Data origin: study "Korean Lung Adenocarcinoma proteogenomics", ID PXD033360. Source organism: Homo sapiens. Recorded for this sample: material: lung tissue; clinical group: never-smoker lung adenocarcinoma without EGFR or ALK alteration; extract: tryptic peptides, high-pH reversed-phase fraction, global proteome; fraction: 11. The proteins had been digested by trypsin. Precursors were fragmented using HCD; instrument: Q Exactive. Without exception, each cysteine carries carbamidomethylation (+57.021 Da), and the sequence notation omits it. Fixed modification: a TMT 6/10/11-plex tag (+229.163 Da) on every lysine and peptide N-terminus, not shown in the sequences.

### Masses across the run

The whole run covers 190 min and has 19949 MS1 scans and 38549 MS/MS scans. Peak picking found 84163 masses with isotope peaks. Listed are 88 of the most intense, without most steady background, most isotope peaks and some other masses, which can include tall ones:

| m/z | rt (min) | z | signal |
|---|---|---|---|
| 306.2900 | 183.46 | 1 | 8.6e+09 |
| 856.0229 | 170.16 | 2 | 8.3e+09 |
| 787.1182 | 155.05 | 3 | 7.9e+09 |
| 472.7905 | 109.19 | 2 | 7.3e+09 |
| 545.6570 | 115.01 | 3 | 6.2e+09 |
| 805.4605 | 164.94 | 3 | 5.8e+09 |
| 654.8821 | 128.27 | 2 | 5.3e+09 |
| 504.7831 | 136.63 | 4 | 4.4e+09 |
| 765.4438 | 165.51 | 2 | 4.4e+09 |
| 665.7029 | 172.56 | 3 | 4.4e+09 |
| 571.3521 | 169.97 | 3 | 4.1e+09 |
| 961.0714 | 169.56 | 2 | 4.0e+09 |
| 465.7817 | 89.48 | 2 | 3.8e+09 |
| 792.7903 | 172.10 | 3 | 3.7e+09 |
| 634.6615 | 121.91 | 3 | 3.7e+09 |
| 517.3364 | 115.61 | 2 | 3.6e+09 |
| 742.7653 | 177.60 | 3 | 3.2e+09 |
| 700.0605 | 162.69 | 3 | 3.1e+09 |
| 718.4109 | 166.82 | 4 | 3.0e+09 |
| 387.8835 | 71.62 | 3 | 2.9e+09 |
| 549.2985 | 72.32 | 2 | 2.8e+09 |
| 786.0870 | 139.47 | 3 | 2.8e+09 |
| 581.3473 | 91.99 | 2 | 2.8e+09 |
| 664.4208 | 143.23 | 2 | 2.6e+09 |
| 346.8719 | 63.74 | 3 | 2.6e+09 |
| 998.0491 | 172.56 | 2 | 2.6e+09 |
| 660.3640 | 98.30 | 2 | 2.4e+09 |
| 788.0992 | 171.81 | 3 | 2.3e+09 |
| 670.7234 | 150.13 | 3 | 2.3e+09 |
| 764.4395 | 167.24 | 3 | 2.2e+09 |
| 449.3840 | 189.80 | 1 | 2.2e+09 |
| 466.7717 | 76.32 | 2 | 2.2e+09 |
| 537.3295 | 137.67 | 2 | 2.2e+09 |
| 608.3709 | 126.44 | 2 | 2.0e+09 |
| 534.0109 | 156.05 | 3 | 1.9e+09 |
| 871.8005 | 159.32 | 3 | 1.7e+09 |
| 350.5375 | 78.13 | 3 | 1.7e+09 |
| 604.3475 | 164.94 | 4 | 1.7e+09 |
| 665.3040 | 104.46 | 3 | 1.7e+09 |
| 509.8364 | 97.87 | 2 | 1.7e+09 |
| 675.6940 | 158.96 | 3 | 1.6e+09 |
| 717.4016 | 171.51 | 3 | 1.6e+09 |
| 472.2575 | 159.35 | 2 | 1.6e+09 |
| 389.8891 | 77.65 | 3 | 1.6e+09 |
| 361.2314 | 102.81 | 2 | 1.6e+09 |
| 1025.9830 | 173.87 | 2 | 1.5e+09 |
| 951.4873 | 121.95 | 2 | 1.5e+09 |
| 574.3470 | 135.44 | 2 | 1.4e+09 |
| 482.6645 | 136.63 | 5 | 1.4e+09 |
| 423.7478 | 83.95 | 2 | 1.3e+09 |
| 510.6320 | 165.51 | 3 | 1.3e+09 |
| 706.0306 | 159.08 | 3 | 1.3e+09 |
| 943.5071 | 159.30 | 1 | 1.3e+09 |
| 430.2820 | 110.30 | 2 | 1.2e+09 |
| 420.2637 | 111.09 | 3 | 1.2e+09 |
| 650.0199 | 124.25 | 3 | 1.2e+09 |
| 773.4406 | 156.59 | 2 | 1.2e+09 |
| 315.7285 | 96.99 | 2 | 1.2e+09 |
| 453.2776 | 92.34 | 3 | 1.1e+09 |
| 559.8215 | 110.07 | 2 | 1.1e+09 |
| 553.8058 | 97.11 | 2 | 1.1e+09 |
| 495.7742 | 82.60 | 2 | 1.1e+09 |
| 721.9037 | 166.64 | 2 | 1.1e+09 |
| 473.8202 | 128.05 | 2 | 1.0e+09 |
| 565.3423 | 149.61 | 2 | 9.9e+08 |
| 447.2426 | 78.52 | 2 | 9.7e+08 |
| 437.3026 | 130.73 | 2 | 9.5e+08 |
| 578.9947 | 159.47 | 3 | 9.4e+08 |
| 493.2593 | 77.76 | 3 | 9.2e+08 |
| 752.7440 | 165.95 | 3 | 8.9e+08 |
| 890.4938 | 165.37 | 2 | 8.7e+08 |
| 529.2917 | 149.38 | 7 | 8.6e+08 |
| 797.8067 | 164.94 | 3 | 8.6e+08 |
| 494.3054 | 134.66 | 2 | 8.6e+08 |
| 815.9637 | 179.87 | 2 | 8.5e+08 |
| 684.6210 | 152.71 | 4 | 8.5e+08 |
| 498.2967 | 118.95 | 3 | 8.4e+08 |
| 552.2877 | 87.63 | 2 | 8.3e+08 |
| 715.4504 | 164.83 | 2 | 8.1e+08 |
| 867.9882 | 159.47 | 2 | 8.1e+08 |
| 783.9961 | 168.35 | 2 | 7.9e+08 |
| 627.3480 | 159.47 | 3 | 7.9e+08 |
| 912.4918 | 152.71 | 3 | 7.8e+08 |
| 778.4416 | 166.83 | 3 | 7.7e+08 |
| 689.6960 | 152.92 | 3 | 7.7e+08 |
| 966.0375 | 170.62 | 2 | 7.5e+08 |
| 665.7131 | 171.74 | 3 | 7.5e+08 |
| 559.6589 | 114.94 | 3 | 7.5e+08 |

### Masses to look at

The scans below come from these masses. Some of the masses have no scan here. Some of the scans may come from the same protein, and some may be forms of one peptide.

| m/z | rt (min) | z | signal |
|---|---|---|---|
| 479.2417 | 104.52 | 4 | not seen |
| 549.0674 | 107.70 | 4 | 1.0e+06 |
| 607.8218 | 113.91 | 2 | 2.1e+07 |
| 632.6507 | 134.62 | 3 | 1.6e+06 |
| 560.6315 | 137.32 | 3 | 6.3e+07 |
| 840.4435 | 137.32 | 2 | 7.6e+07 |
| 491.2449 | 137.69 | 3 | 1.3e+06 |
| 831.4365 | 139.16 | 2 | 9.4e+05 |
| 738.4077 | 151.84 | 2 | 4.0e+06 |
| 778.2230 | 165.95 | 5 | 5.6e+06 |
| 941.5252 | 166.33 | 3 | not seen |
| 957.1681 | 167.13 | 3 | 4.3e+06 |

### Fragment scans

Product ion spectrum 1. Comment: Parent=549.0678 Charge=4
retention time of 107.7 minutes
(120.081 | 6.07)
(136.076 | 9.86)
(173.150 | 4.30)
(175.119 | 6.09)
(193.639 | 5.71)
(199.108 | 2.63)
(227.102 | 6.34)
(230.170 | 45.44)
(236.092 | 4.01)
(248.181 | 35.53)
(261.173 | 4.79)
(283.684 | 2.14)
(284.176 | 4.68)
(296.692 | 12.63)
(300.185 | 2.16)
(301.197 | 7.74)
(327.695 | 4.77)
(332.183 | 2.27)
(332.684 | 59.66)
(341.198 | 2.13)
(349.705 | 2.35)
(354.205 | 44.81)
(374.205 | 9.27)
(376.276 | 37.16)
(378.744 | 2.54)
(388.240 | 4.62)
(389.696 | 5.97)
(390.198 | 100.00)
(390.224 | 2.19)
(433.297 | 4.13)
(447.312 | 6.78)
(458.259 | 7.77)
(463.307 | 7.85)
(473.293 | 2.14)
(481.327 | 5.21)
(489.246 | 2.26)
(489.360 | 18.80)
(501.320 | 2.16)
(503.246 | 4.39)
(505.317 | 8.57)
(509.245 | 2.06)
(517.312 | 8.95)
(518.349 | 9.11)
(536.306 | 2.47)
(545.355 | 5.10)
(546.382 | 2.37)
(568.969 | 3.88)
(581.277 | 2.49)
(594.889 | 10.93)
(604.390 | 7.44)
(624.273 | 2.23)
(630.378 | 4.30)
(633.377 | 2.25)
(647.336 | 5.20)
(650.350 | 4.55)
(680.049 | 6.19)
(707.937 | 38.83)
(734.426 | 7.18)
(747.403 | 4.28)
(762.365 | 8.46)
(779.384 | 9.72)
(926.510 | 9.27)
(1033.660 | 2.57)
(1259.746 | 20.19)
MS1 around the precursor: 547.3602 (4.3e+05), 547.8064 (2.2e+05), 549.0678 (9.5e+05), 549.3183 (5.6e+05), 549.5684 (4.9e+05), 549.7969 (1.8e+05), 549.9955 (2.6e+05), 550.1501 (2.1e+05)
Identified fragments:
mz,ion
136.08,imm. Y
193.64,b1++
199.11,internal PE-CO
227.10,internal PE
230.17,tag ion
332.68,b3++
376.28,y1
390.20,b4++
473.29,internal KD
481.33,y4++
489.36,y2
503.25,b6++
545.36,y5++
568.97,b10+++
594.89,y6++
604.39,y3
647.34,b3-NH3
707.94,y8++
762.37,b4-NH3
779.38,b4
926.51,internal PEVQKD
Top candidate: RYDDPEVQKDIK
Reliability: 99%
Source protein: Stress-70 protein, mitochondrial (HSPA9, P38646)

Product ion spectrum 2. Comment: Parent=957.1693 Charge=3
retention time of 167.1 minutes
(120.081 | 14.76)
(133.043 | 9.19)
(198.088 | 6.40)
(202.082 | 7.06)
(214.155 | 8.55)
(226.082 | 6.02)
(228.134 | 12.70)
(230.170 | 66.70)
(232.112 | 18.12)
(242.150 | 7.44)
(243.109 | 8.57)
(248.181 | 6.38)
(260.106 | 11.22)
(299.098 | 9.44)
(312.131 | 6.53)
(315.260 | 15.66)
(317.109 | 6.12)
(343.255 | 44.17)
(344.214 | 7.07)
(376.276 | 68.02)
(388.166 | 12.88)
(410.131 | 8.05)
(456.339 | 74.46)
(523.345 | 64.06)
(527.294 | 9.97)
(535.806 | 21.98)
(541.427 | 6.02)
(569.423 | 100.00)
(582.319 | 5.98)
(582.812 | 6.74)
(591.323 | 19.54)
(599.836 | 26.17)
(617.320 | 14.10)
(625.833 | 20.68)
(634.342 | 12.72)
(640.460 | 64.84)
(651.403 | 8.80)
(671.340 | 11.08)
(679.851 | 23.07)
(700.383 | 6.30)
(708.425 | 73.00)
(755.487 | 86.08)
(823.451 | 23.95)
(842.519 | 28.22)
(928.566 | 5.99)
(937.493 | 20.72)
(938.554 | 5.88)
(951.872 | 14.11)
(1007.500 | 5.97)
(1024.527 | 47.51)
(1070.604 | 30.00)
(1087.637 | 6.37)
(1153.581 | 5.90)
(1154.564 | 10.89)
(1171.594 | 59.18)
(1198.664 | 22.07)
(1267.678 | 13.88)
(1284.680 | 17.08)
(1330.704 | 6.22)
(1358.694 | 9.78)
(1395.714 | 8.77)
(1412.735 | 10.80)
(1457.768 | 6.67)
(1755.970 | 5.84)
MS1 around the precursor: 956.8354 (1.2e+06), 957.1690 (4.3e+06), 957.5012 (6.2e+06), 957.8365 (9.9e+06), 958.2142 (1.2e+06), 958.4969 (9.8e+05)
Identified fragments:
mz,ion
120.08,imm. F
133.04,imm. C(cam)
202.08,internal SN
214.16,internal QI-CO
228.13,internal VQ
230.17,tag ion
232.11,internal CV-CO
242.15,internal QI
243.11,internal NQ
260.11,internal CV
299.10,internal DSN-H2O
315.26,a1
317.11,internal DSN
343.26,b1
376.28,y1
388.17,internal QCV
456.34,b2
523.35,y2
541.43,a3
569.42,b3
640.46,b4
651.40,y3
708.43,y4
755.49,b5
823.45,y5
842.52,b6
937.49,y6
938.55,b7-H2O
1007.50,y7-NH3
1024.53,y7
1070.60,b8
1153.58,y8-H2O
1154.56,y8-NH3
1171.59,y8
1198.66,b9
1284.68,y9
1330.70,a10
1358.69,b10
1395.71,y10-NH3
1412.74,y10
1457.77,b11
Top candidate: ILIADSNNQCVQIFSNDGQFK
Reliability: 99%
Source protein: Tripartite motif-containing protein 2 (TRIM2, Q9C040)

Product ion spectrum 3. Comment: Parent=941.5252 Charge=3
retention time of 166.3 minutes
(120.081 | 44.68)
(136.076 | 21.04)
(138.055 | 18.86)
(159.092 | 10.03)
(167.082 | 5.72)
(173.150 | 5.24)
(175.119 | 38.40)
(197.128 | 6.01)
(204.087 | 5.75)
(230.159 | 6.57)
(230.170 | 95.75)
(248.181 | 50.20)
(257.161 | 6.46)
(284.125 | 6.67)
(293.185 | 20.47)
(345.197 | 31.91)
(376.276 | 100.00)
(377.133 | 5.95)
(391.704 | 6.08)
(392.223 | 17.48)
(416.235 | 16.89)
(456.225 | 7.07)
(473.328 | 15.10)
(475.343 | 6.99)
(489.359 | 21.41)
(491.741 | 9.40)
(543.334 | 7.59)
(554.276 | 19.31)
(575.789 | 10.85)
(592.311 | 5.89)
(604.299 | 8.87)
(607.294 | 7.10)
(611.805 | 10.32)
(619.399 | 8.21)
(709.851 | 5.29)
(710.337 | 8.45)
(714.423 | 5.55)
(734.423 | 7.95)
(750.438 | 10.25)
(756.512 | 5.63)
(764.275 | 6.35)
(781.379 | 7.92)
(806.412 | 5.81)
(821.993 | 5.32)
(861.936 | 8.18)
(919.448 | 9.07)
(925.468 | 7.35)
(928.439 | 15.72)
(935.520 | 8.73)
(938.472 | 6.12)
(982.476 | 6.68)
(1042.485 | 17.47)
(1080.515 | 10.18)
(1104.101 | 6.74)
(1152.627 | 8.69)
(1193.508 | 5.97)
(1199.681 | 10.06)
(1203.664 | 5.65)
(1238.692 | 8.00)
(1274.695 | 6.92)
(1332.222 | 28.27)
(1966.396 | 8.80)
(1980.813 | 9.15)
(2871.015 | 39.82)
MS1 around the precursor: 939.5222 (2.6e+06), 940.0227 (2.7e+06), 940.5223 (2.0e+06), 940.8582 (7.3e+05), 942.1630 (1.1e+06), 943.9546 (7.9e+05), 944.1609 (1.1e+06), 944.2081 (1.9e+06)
Identified fragments:
mz,ion
175.12,y1
230.17,tag ion
257.16,y2-NH3
345.20,b1
391.70,b5++
416.24,b2
456.23,b6++
491.74,b7++
575.79,b9-H2O++
611.81,b10-NH3++
982.48,b7
1152.63,y20++
1199.68,y10
1238.69,y22++
Top candidate: DATHQEAVSALLRPCLELSLLVR with an M+2 precursor
Reliability: 90%
Source protein: Protein scribble homolog (SCRIB, Q14160)

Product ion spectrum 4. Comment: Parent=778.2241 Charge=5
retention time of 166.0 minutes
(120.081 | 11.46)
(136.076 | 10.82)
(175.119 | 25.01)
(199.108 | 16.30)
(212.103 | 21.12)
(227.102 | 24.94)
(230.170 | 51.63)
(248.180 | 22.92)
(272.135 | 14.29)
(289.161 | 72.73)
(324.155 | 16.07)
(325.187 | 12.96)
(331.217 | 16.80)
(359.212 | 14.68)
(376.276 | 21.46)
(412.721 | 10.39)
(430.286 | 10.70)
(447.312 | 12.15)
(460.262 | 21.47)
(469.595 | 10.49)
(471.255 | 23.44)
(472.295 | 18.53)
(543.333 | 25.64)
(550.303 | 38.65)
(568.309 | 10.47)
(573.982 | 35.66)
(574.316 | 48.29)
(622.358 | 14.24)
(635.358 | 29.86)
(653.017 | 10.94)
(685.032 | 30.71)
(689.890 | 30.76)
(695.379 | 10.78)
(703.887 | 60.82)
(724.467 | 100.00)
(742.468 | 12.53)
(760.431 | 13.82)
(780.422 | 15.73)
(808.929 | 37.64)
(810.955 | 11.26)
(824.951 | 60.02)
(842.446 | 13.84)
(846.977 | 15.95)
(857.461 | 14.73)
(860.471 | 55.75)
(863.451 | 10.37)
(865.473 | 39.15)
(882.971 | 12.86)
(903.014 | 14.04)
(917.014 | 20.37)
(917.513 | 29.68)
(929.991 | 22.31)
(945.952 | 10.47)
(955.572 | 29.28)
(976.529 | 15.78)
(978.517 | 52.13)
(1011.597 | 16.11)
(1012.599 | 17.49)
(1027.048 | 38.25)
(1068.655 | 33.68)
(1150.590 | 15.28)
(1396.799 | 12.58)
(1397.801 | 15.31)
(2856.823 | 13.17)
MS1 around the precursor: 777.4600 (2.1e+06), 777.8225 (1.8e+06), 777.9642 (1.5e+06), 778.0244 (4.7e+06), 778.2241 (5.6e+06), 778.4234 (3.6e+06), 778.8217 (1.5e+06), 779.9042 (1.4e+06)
Identified fragments:
mz,ion
175.12,y1
199.11,internal PE-CO
227.10,internal PE
230.17,tag ion
272.14,y2-NH3
289.16,y2
324.16,internal PPE
469.60,b10+++
550.30,b12+++
573.98,b13+++
574.32,b13+++ isotope
622.36,y11++
635.36,b9++
685.03,y19+++
695.38,b10-NH3++
703.89,b10++
760.43,b11++
780.42,y14++
808.93,y15++
824.95,b12++
860.47,b13++
865.47,y16++
917.01,b14++
917.51,b14++ isotope
929.99,y17++
978.52,y18++
1027.05,y19++
Top candidate: LTNLNVDRNHLEALPPEIGGCVALSVLSLRDNR with an M+2 precursor
Reliability: 90%
Source protein: Protein scribble homolog (SCRIB, Q14160)

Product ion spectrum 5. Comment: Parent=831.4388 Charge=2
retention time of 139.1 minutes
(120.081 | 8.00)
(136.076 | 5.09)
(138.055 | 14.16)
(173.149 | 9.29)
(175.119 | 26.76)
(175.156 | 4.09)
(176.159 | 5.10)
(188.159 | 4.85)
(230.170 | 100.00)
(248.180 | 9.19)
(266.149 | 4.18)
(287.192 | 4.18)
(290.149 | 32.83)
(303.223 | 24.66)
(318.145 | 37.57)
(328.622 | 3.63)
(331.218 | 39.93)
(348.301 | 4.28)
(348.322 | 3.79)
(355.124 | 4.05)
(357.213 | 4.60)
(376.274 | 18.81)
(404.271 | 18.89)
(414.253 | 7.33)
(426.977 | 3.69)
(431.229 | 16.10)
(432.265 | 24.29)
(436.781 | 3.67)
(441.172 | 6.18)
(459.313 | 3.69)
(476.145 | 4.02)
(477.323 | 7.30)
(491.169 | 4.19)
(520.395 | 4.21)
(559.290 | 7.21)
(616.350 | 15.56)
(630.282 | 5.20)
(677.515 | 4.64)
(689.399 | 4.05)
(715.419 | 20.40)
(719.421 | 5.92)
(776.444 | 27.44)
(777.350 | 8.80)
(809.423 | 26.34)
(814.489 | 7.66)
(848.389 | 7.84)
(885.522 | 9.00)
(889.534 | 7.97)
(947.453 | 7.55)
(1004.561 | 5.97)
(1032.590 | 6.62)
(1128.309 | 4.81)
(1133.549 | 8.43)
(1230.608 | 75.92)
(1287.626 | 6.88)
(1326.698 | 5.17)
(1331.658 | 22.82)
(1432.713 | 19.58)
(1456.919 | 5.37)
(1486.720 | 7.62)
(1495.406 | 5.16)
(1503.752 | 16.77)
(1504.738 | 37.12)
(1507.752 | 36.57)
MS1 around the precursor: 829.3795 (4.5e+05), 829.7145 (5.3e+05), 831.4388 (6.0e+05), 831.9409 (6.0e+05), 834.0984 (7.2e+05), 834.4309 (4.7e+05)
Identified fragments:
mz,ion
120.08,imm. F
175.12,y1
230.17,tag ion
303.22,a1
331.22,b1
355.12,internal AD[Dehydrated]GE
357.21,internal SVVA
404.27,a2
414.25,b2-H2O
432.27,b2
441.17,y4-NH3
616.35,b4
630.28,y6
715.42,b5
777.35,y7
814.49,b6
848.39,y8
885.52,b7
947.45,y9
1032.59,b8
1133.55,y11
1230.61,y12
1331.66,y13
Top candidate: TTPSVVAFTAD[Dehydrated]GER
Reliability: 55%
Not ruled out: TTPSVVAFTADGE[Dehydrated]R (prob. 30%)
The site of the modification is ambiguous.
Source protein: Stress-70 protein, mitochondrial (HSPA9, P38646)

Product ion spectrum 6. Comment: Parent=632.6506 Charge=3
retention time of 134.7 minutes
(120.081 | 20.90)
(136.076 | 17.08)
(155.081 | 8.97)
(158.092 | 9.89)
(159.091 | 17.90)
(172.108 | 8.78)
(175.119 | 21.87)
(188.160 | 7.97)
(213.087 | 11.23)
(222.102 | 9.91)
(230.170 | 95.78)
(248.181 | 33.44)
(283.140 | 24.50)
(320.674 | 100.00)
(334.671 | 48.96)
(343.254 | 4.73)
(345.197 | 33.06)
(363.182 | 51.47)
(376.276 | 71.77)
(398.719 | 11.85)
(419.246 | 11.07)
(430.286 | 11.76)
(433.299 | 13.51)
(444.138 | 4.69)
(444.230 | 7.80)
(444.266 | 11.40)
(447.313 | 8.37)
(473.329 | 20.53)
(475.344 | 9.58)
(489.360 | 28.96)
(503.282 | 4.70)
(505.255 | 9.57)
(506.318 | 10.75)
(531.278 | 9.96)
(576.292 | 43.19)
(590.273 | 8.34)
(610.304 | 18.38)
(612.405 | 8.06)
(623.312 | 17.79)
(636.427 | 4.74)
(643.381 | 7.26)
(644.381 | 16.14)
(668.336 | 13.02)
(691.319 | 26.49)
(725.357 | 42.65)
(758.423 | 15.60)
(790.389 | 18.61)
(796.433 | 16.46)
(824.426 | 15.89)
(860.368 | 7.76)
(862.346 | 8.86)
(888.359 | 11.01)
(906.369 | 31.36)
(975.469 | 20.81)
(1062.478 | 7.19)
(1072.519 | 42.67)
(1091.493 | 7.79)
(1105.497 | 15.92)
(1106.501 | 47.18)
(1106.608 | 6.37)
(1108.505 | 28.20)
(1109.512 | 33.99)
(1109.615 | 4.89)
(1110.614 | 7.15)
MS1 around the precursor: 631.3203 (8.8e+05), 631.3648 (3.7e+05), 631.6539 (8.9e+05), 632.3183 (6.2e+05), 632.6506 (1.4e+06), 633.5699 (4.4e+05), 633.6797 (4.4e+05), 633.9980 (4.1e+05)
Identified fragments:
mz,ion
158.09,y1-NH3
159.09,imm. W
175.12,y1
230.17,tag ion
283.14,internal PGQ
334.67,b3++
345.20,b1
363.18,b4++
503.28,a2
505.26,y5
531.28,b2
576.29,y6
668.34,b3
691.32,y7
725.36,b4
790.39,y8
796.43,a5
824.43,b5
975.47,y10
1072.52,y11
Top candidate: DWHGVPGQVDAAMAGR
Reliability: 99%
Source protein: Vitronectin (VTN, P04004)

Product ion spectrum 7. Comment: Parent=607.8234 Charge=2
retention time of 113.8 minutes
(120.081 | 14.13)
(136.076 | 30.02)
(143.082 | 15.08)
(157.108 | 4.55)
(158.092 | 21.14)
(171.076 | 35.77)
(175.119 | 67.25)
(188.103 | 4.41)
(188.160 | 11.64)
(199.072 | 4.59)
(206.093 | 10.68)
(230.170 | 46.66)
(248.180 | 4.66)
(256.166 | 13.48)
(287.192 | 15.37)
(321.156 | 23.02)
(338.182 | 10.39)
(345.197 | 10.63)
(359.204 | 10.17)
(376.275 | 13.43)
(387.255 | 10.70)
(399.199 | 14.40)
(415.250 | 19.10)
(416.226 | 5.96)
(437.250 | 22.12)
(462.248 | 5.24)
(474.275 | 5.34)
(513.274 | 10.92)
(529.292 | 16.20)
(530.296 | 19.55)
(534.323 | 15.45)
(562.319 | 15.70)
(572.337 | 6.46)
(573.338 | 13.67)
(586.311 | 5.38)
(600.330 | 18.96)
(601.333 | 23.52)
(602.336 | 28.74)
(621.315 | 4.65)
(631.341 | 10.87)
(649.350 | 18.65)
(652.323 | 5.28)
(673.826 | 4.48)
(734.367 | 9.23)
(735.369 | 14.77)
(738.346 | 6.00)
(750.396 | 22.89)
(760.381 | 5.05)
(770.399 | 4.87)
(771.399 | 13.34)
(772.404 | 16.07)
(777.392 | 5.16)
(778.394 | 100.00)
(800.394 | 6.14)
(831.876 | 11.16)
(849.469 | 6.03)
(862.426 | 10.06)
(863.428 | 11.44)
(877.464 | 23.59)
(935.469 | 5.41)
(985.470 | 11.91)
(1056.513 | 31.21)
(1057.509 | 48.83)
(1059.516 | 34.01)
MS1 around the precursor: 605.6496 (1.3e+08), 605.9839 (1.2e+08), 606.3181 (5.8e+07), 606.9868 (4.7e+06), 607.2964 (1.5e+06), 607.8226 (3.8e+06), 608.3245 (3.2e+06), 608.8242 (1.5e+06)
Identified fragments:
mz,ion
120.08,imm. F
136.08,imm. Y
157.11,y1-H2O
158.09,y1-NH3
175.12,y1
230.17,tag ion
287.19,b1
321.16,y2-NH3
338.18,y2
387.26,a2
415.25,b2
437.25,y3
534.32,a3
562.32,b3
631.34,b4-H2O
649.35,b4
750.40,a5
760.38,b5-H2O
778.39,b5
800.39,y6
849.47,a6
877.46,b6
Top candidate: GQFSEVYR
Reliability: 99%
Source protein: Serine/threonine-protein kinase Nek7 (NEK7, Q8TDX7)

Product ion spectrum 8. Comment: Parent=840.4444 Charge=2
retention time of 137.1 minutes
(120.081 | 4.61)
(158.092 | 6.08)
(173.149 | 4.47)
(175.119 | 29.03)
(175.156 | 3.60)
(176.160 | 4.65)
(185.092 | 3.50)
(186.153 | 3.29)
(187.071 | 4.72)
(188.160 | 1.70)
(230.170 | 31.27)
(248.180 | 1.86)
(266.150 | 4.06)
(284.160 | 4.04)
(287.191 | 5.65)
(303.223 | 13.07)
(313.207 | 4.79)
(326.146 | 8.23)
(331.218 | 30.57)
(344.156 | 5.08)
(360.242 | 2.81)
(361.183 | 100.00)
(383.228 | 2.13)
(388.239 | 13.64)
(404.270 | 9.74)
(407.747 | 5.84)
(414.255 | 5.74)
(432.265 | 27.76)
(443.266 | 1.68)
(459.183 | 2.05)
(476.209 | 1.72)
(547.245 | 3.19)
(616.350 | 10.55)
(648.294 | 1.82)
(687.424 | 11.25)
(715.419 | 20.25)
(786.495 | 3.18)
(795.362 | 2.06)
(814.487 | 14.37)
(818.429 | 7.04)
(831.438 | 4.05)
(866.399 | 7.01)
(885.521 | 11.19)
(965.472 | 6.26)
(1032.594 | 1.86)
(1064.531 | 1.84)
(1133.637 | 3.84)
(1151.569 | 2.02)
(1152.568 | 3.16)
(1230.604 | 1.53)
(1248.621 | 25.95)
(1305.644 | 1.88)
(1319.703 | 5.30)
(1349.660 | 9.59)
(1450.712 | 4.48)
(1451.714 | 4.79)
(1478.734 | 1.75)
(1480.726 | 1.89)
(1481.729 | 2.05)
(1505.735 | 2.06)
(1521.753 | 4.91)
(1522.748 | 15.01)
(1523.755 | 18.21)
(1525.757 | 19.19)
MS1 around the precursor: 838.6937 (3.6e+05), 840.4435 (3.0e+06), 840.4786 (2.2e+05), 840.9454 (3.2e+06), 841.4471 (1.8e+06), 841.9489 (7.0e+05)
Identified fragments:
mz,ion
120.08,imm. F
158.09,y1-NH3
175.12,y1
185.09,internal PS
187.07,internal AD
230.17,tag ion
266.15,internal PSV-H2O
284.16,internal PSV
303.22,a1
331.22,b1
344.16,y3-NH3
361.18,y3
383.23,internal PSVV
404.27,a2
414.26,b2-H2O
432.27,b2
459.18,y4-NH3
476.21,y4
547.25,y5
616.35,b4
648.29,y6
687.42,a5
715.42,b5
786.50,a6
795.36,y7
814.49,b6
831.44,precursor-H2O++
866.40,y8
885.52,b7
965.47,y9
1032.59,b8
1064.53,y10
1133.64,b9
1151.57,y11
1230.60,y12-H2O
1248.62,y12
1319.70,b11
1349.66,y13
Top candidate: TTPSVVAFTADGER
Reliability: 99%
Source protein: Stress-70 protein, mitochondrial (HSPA9, P38646)

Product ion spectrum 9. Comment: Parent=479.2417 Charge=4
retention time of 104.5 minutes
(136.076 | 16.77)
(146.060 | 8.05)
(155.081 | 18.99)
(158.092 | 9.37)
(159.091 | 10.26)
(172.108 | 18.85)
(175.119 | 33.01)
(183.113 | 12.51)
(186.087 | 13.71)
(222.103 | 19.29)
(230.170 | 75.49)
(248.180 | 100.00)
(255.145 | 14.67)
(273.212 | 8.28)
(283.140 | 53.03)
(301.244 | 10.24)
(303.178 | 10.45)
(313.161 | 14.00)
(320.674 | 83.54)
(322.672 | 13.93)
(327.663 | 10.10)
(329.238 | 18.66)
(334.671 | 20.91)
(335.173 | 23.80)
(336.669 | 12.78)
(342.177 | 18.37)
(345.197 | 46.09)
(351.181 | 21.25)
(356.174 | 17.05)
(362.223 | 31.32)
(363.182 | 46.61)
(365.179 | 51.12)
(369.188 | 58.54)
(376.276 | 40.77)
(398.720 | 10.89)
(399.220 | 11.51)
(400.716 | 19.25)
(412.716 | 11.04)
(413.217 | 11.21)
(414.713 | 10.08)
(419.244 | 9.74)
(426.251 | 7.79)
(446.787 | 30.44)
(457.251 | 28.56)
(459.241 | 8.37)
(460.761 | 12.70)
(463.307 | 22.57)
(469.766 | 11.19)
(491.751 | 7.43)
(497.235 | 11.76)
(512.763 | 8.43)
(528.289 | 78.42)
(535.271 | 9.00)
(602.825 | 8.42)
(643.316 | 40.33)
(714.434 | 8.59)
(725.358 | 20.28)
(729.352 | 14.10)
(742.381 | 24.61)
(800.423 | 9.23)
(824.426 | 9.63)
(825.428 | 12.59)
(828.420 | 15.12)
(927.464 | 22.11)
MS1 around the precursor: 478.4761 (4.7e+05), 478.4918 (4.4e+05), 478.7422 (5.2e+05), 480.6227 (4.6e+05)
Identified fragments:
mz,ion
158.09,y1-NH3
159.09,imm. W
175.12,y1
230.17,tag ion
303.18,y3
334.67,b3++
335.17,b3++ isotope
345.20,b1
363.18,b4++
412.72,b5++
413.22,b5++ isotope
457.25,y5-CH4SO
528.29,y6-CH4SO
643.32,y7-CH4SO
725.36,b4
742.38,y8-CH4SO
824.43,b5
825.43,b5 isotope
927.46,y10-CH4SO
Top candidate: DWHGVPGQVDAAM[Oxidation]AGR with an M+2 precursor
Reliability: 30%
Not ruled out: DWHGVP[Oxidation]GQVDAAMAGR with an M+2 precursor (prob. 10%)
The site of the modification is ambiguous.
Source protein: Vitronectin (VTN, P04004), if the peptide is right

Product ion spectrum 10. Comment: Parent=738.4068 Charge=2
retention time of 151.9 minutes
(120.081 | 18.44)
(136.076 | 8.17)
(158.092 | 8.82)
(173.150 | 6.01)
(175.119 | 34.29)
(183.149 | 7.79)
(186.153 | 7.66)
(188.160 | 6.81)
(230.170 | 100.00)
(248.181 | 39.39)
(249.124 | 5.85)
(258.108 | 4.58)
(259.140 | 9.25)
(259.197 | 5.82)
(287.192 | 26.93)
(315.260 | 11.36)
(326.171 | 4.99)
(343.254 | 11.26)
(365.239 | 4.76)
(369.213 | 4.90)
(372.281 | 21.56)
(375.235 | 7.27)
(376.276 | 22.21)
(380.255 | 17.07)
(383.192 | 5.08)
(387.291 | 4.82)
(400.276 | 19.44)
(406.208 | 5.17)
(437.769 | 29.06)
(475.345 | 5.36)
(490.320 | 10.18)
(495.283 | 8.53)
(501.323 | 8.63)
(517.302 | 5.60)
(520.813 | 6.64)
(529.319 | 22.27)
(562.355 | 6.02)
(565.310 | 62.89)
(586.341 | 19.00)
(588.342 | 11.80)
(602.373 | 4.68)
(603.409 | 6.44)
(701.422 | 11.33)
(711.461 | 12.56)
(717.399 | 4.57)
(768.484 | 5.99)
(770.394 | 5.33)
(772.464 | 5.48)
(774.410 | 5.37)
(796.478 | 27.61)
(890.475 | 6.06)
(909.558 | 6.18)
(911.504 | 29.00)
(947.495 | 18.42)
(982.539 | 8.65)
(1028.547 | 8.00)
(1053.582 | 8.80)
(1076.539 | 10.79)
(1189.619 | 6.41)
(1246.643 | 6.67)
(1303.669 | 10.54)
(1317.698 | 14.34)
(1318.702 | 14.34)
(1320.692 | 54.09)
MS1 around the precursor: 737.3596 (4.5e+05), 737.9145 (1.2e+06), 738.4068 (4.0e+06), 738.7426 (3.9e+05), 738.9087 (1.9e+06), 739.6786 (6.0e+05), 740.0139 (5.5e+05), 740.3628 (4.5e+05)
Identified fragments:
mz,ion
120.08,imm. F
158.09,y1-NH3
175.12,y1
230.17,tag ion
249.12,internal FT
258.11,internal DAA
259.14,y2-NH3
259.20,a1
287.19,b1
326.17,internal PID
372.28,a2
383.19,internal GPID
400.28,b2
406.21,y3-NH3
501.32,a3
529.32,b3
565.31,y5
586.34,b4
768.48,a6
796.48,b6
890.48,y8
911.50,b7
947.50,y9
982.54,b8
1053.58,b9
1076.54,y10
1189.62,y11
Top candidate: GIEGPIDAAFTR
Reliability: 99%
Source protein: Vitronectin (VTN, P04004)

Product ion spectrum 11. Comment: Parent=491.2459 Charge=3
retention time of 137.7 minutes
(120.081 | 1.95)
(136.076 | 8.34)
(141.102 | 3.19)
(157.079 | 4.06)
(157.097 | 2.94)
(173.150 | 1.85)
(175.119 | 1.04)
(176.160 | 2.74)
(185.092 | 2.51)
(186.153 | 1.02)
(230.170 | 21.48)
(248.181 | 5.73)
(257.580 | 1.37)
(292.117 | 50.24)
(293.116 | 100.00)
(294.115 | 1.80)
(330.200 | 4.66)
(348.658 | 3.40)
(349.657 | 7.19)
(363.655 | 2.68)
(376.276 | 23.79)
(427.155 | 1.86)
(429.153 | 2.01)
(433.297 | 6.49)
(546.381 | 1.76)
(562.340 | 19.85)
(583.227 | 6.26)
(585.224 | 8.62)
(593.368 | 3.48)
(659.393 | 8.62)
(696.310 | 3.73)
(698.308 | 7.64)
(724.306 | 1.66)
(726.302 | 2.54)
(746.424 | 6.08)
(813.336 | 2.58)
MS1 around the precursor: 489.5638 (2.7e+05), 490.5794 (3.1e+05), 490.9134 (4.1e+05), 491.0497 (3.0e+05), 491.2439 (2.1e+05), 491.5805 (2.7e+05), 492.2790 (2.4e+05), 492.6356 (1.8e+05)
Identified fragments: nothing assigned
Top candidate: no peptide assigned

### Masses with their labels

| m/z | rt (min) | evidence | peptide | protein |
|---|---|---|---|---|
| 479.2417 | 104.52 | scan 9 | DWHGVPGQVDAAM[Oxidation]AGR with an M+2 precursor (only a guess) | VTN, if the peptide is right |
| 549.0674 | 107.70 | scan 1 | RYDDPEVQKDIK | HSPA9 |
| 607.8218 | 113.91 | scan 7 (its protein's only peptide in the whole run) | GQFSEVYR | NEK7 (rests on one peptide) |
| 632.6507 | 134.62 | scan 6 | DWHGVPGQVDAAMAGR | VTN |
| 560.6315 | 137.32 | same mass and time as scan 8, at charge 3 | TTPSVVAFTADGER | HSPA9 |
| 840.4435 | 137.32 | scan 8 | TTPSVVAFTADGER | HSPA9 |
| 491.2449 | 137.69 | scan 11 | unlabelled | - |
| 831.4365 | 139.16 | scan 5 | TTPSVVAFTAD[Dehydrated]GER (site uncertain) | HSPA9 |
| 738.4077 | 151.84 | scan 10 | GIEGPIDAAFTR | VTN |
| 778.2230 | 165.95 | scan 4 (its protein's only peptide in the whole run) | LTNLNVDRNHLEALPPEIGGCVALSVLSLRDNR with an M+2 precursor | SCRIB (rests on one peptide) |
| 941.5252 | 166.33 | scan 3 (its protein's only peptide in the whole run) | DATHQEAVSALLRPCLELSLLVR with an M+2 precursor | SCRIB (rests on one peptide) |
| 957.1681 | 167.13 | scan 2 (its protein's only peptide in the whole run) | ILIADSNNQCVQIFSNDGQFK | TRIM2 (rests on one peptide) |

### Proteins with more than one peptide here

- Scans 1, 5 and 8: 2 peptides of Stress-70 protein, mitochondrial (HSPA9, P38646). These scans cover residues 86-99 and 127-138 of its 679 residues.
- Scans 3 and 4: 2 peptides of Protein scribble homolog (SCRIB, Q14160). These scans cover residues 314-346 and 1068-1090 of its 1655 residues.
- Scans 6 and 10: 2 peptides of Vitronectin (VTN, P04004). These scans cover residues 201-212 and 338-353 of its 478 residues. Scan 9 may belong here too.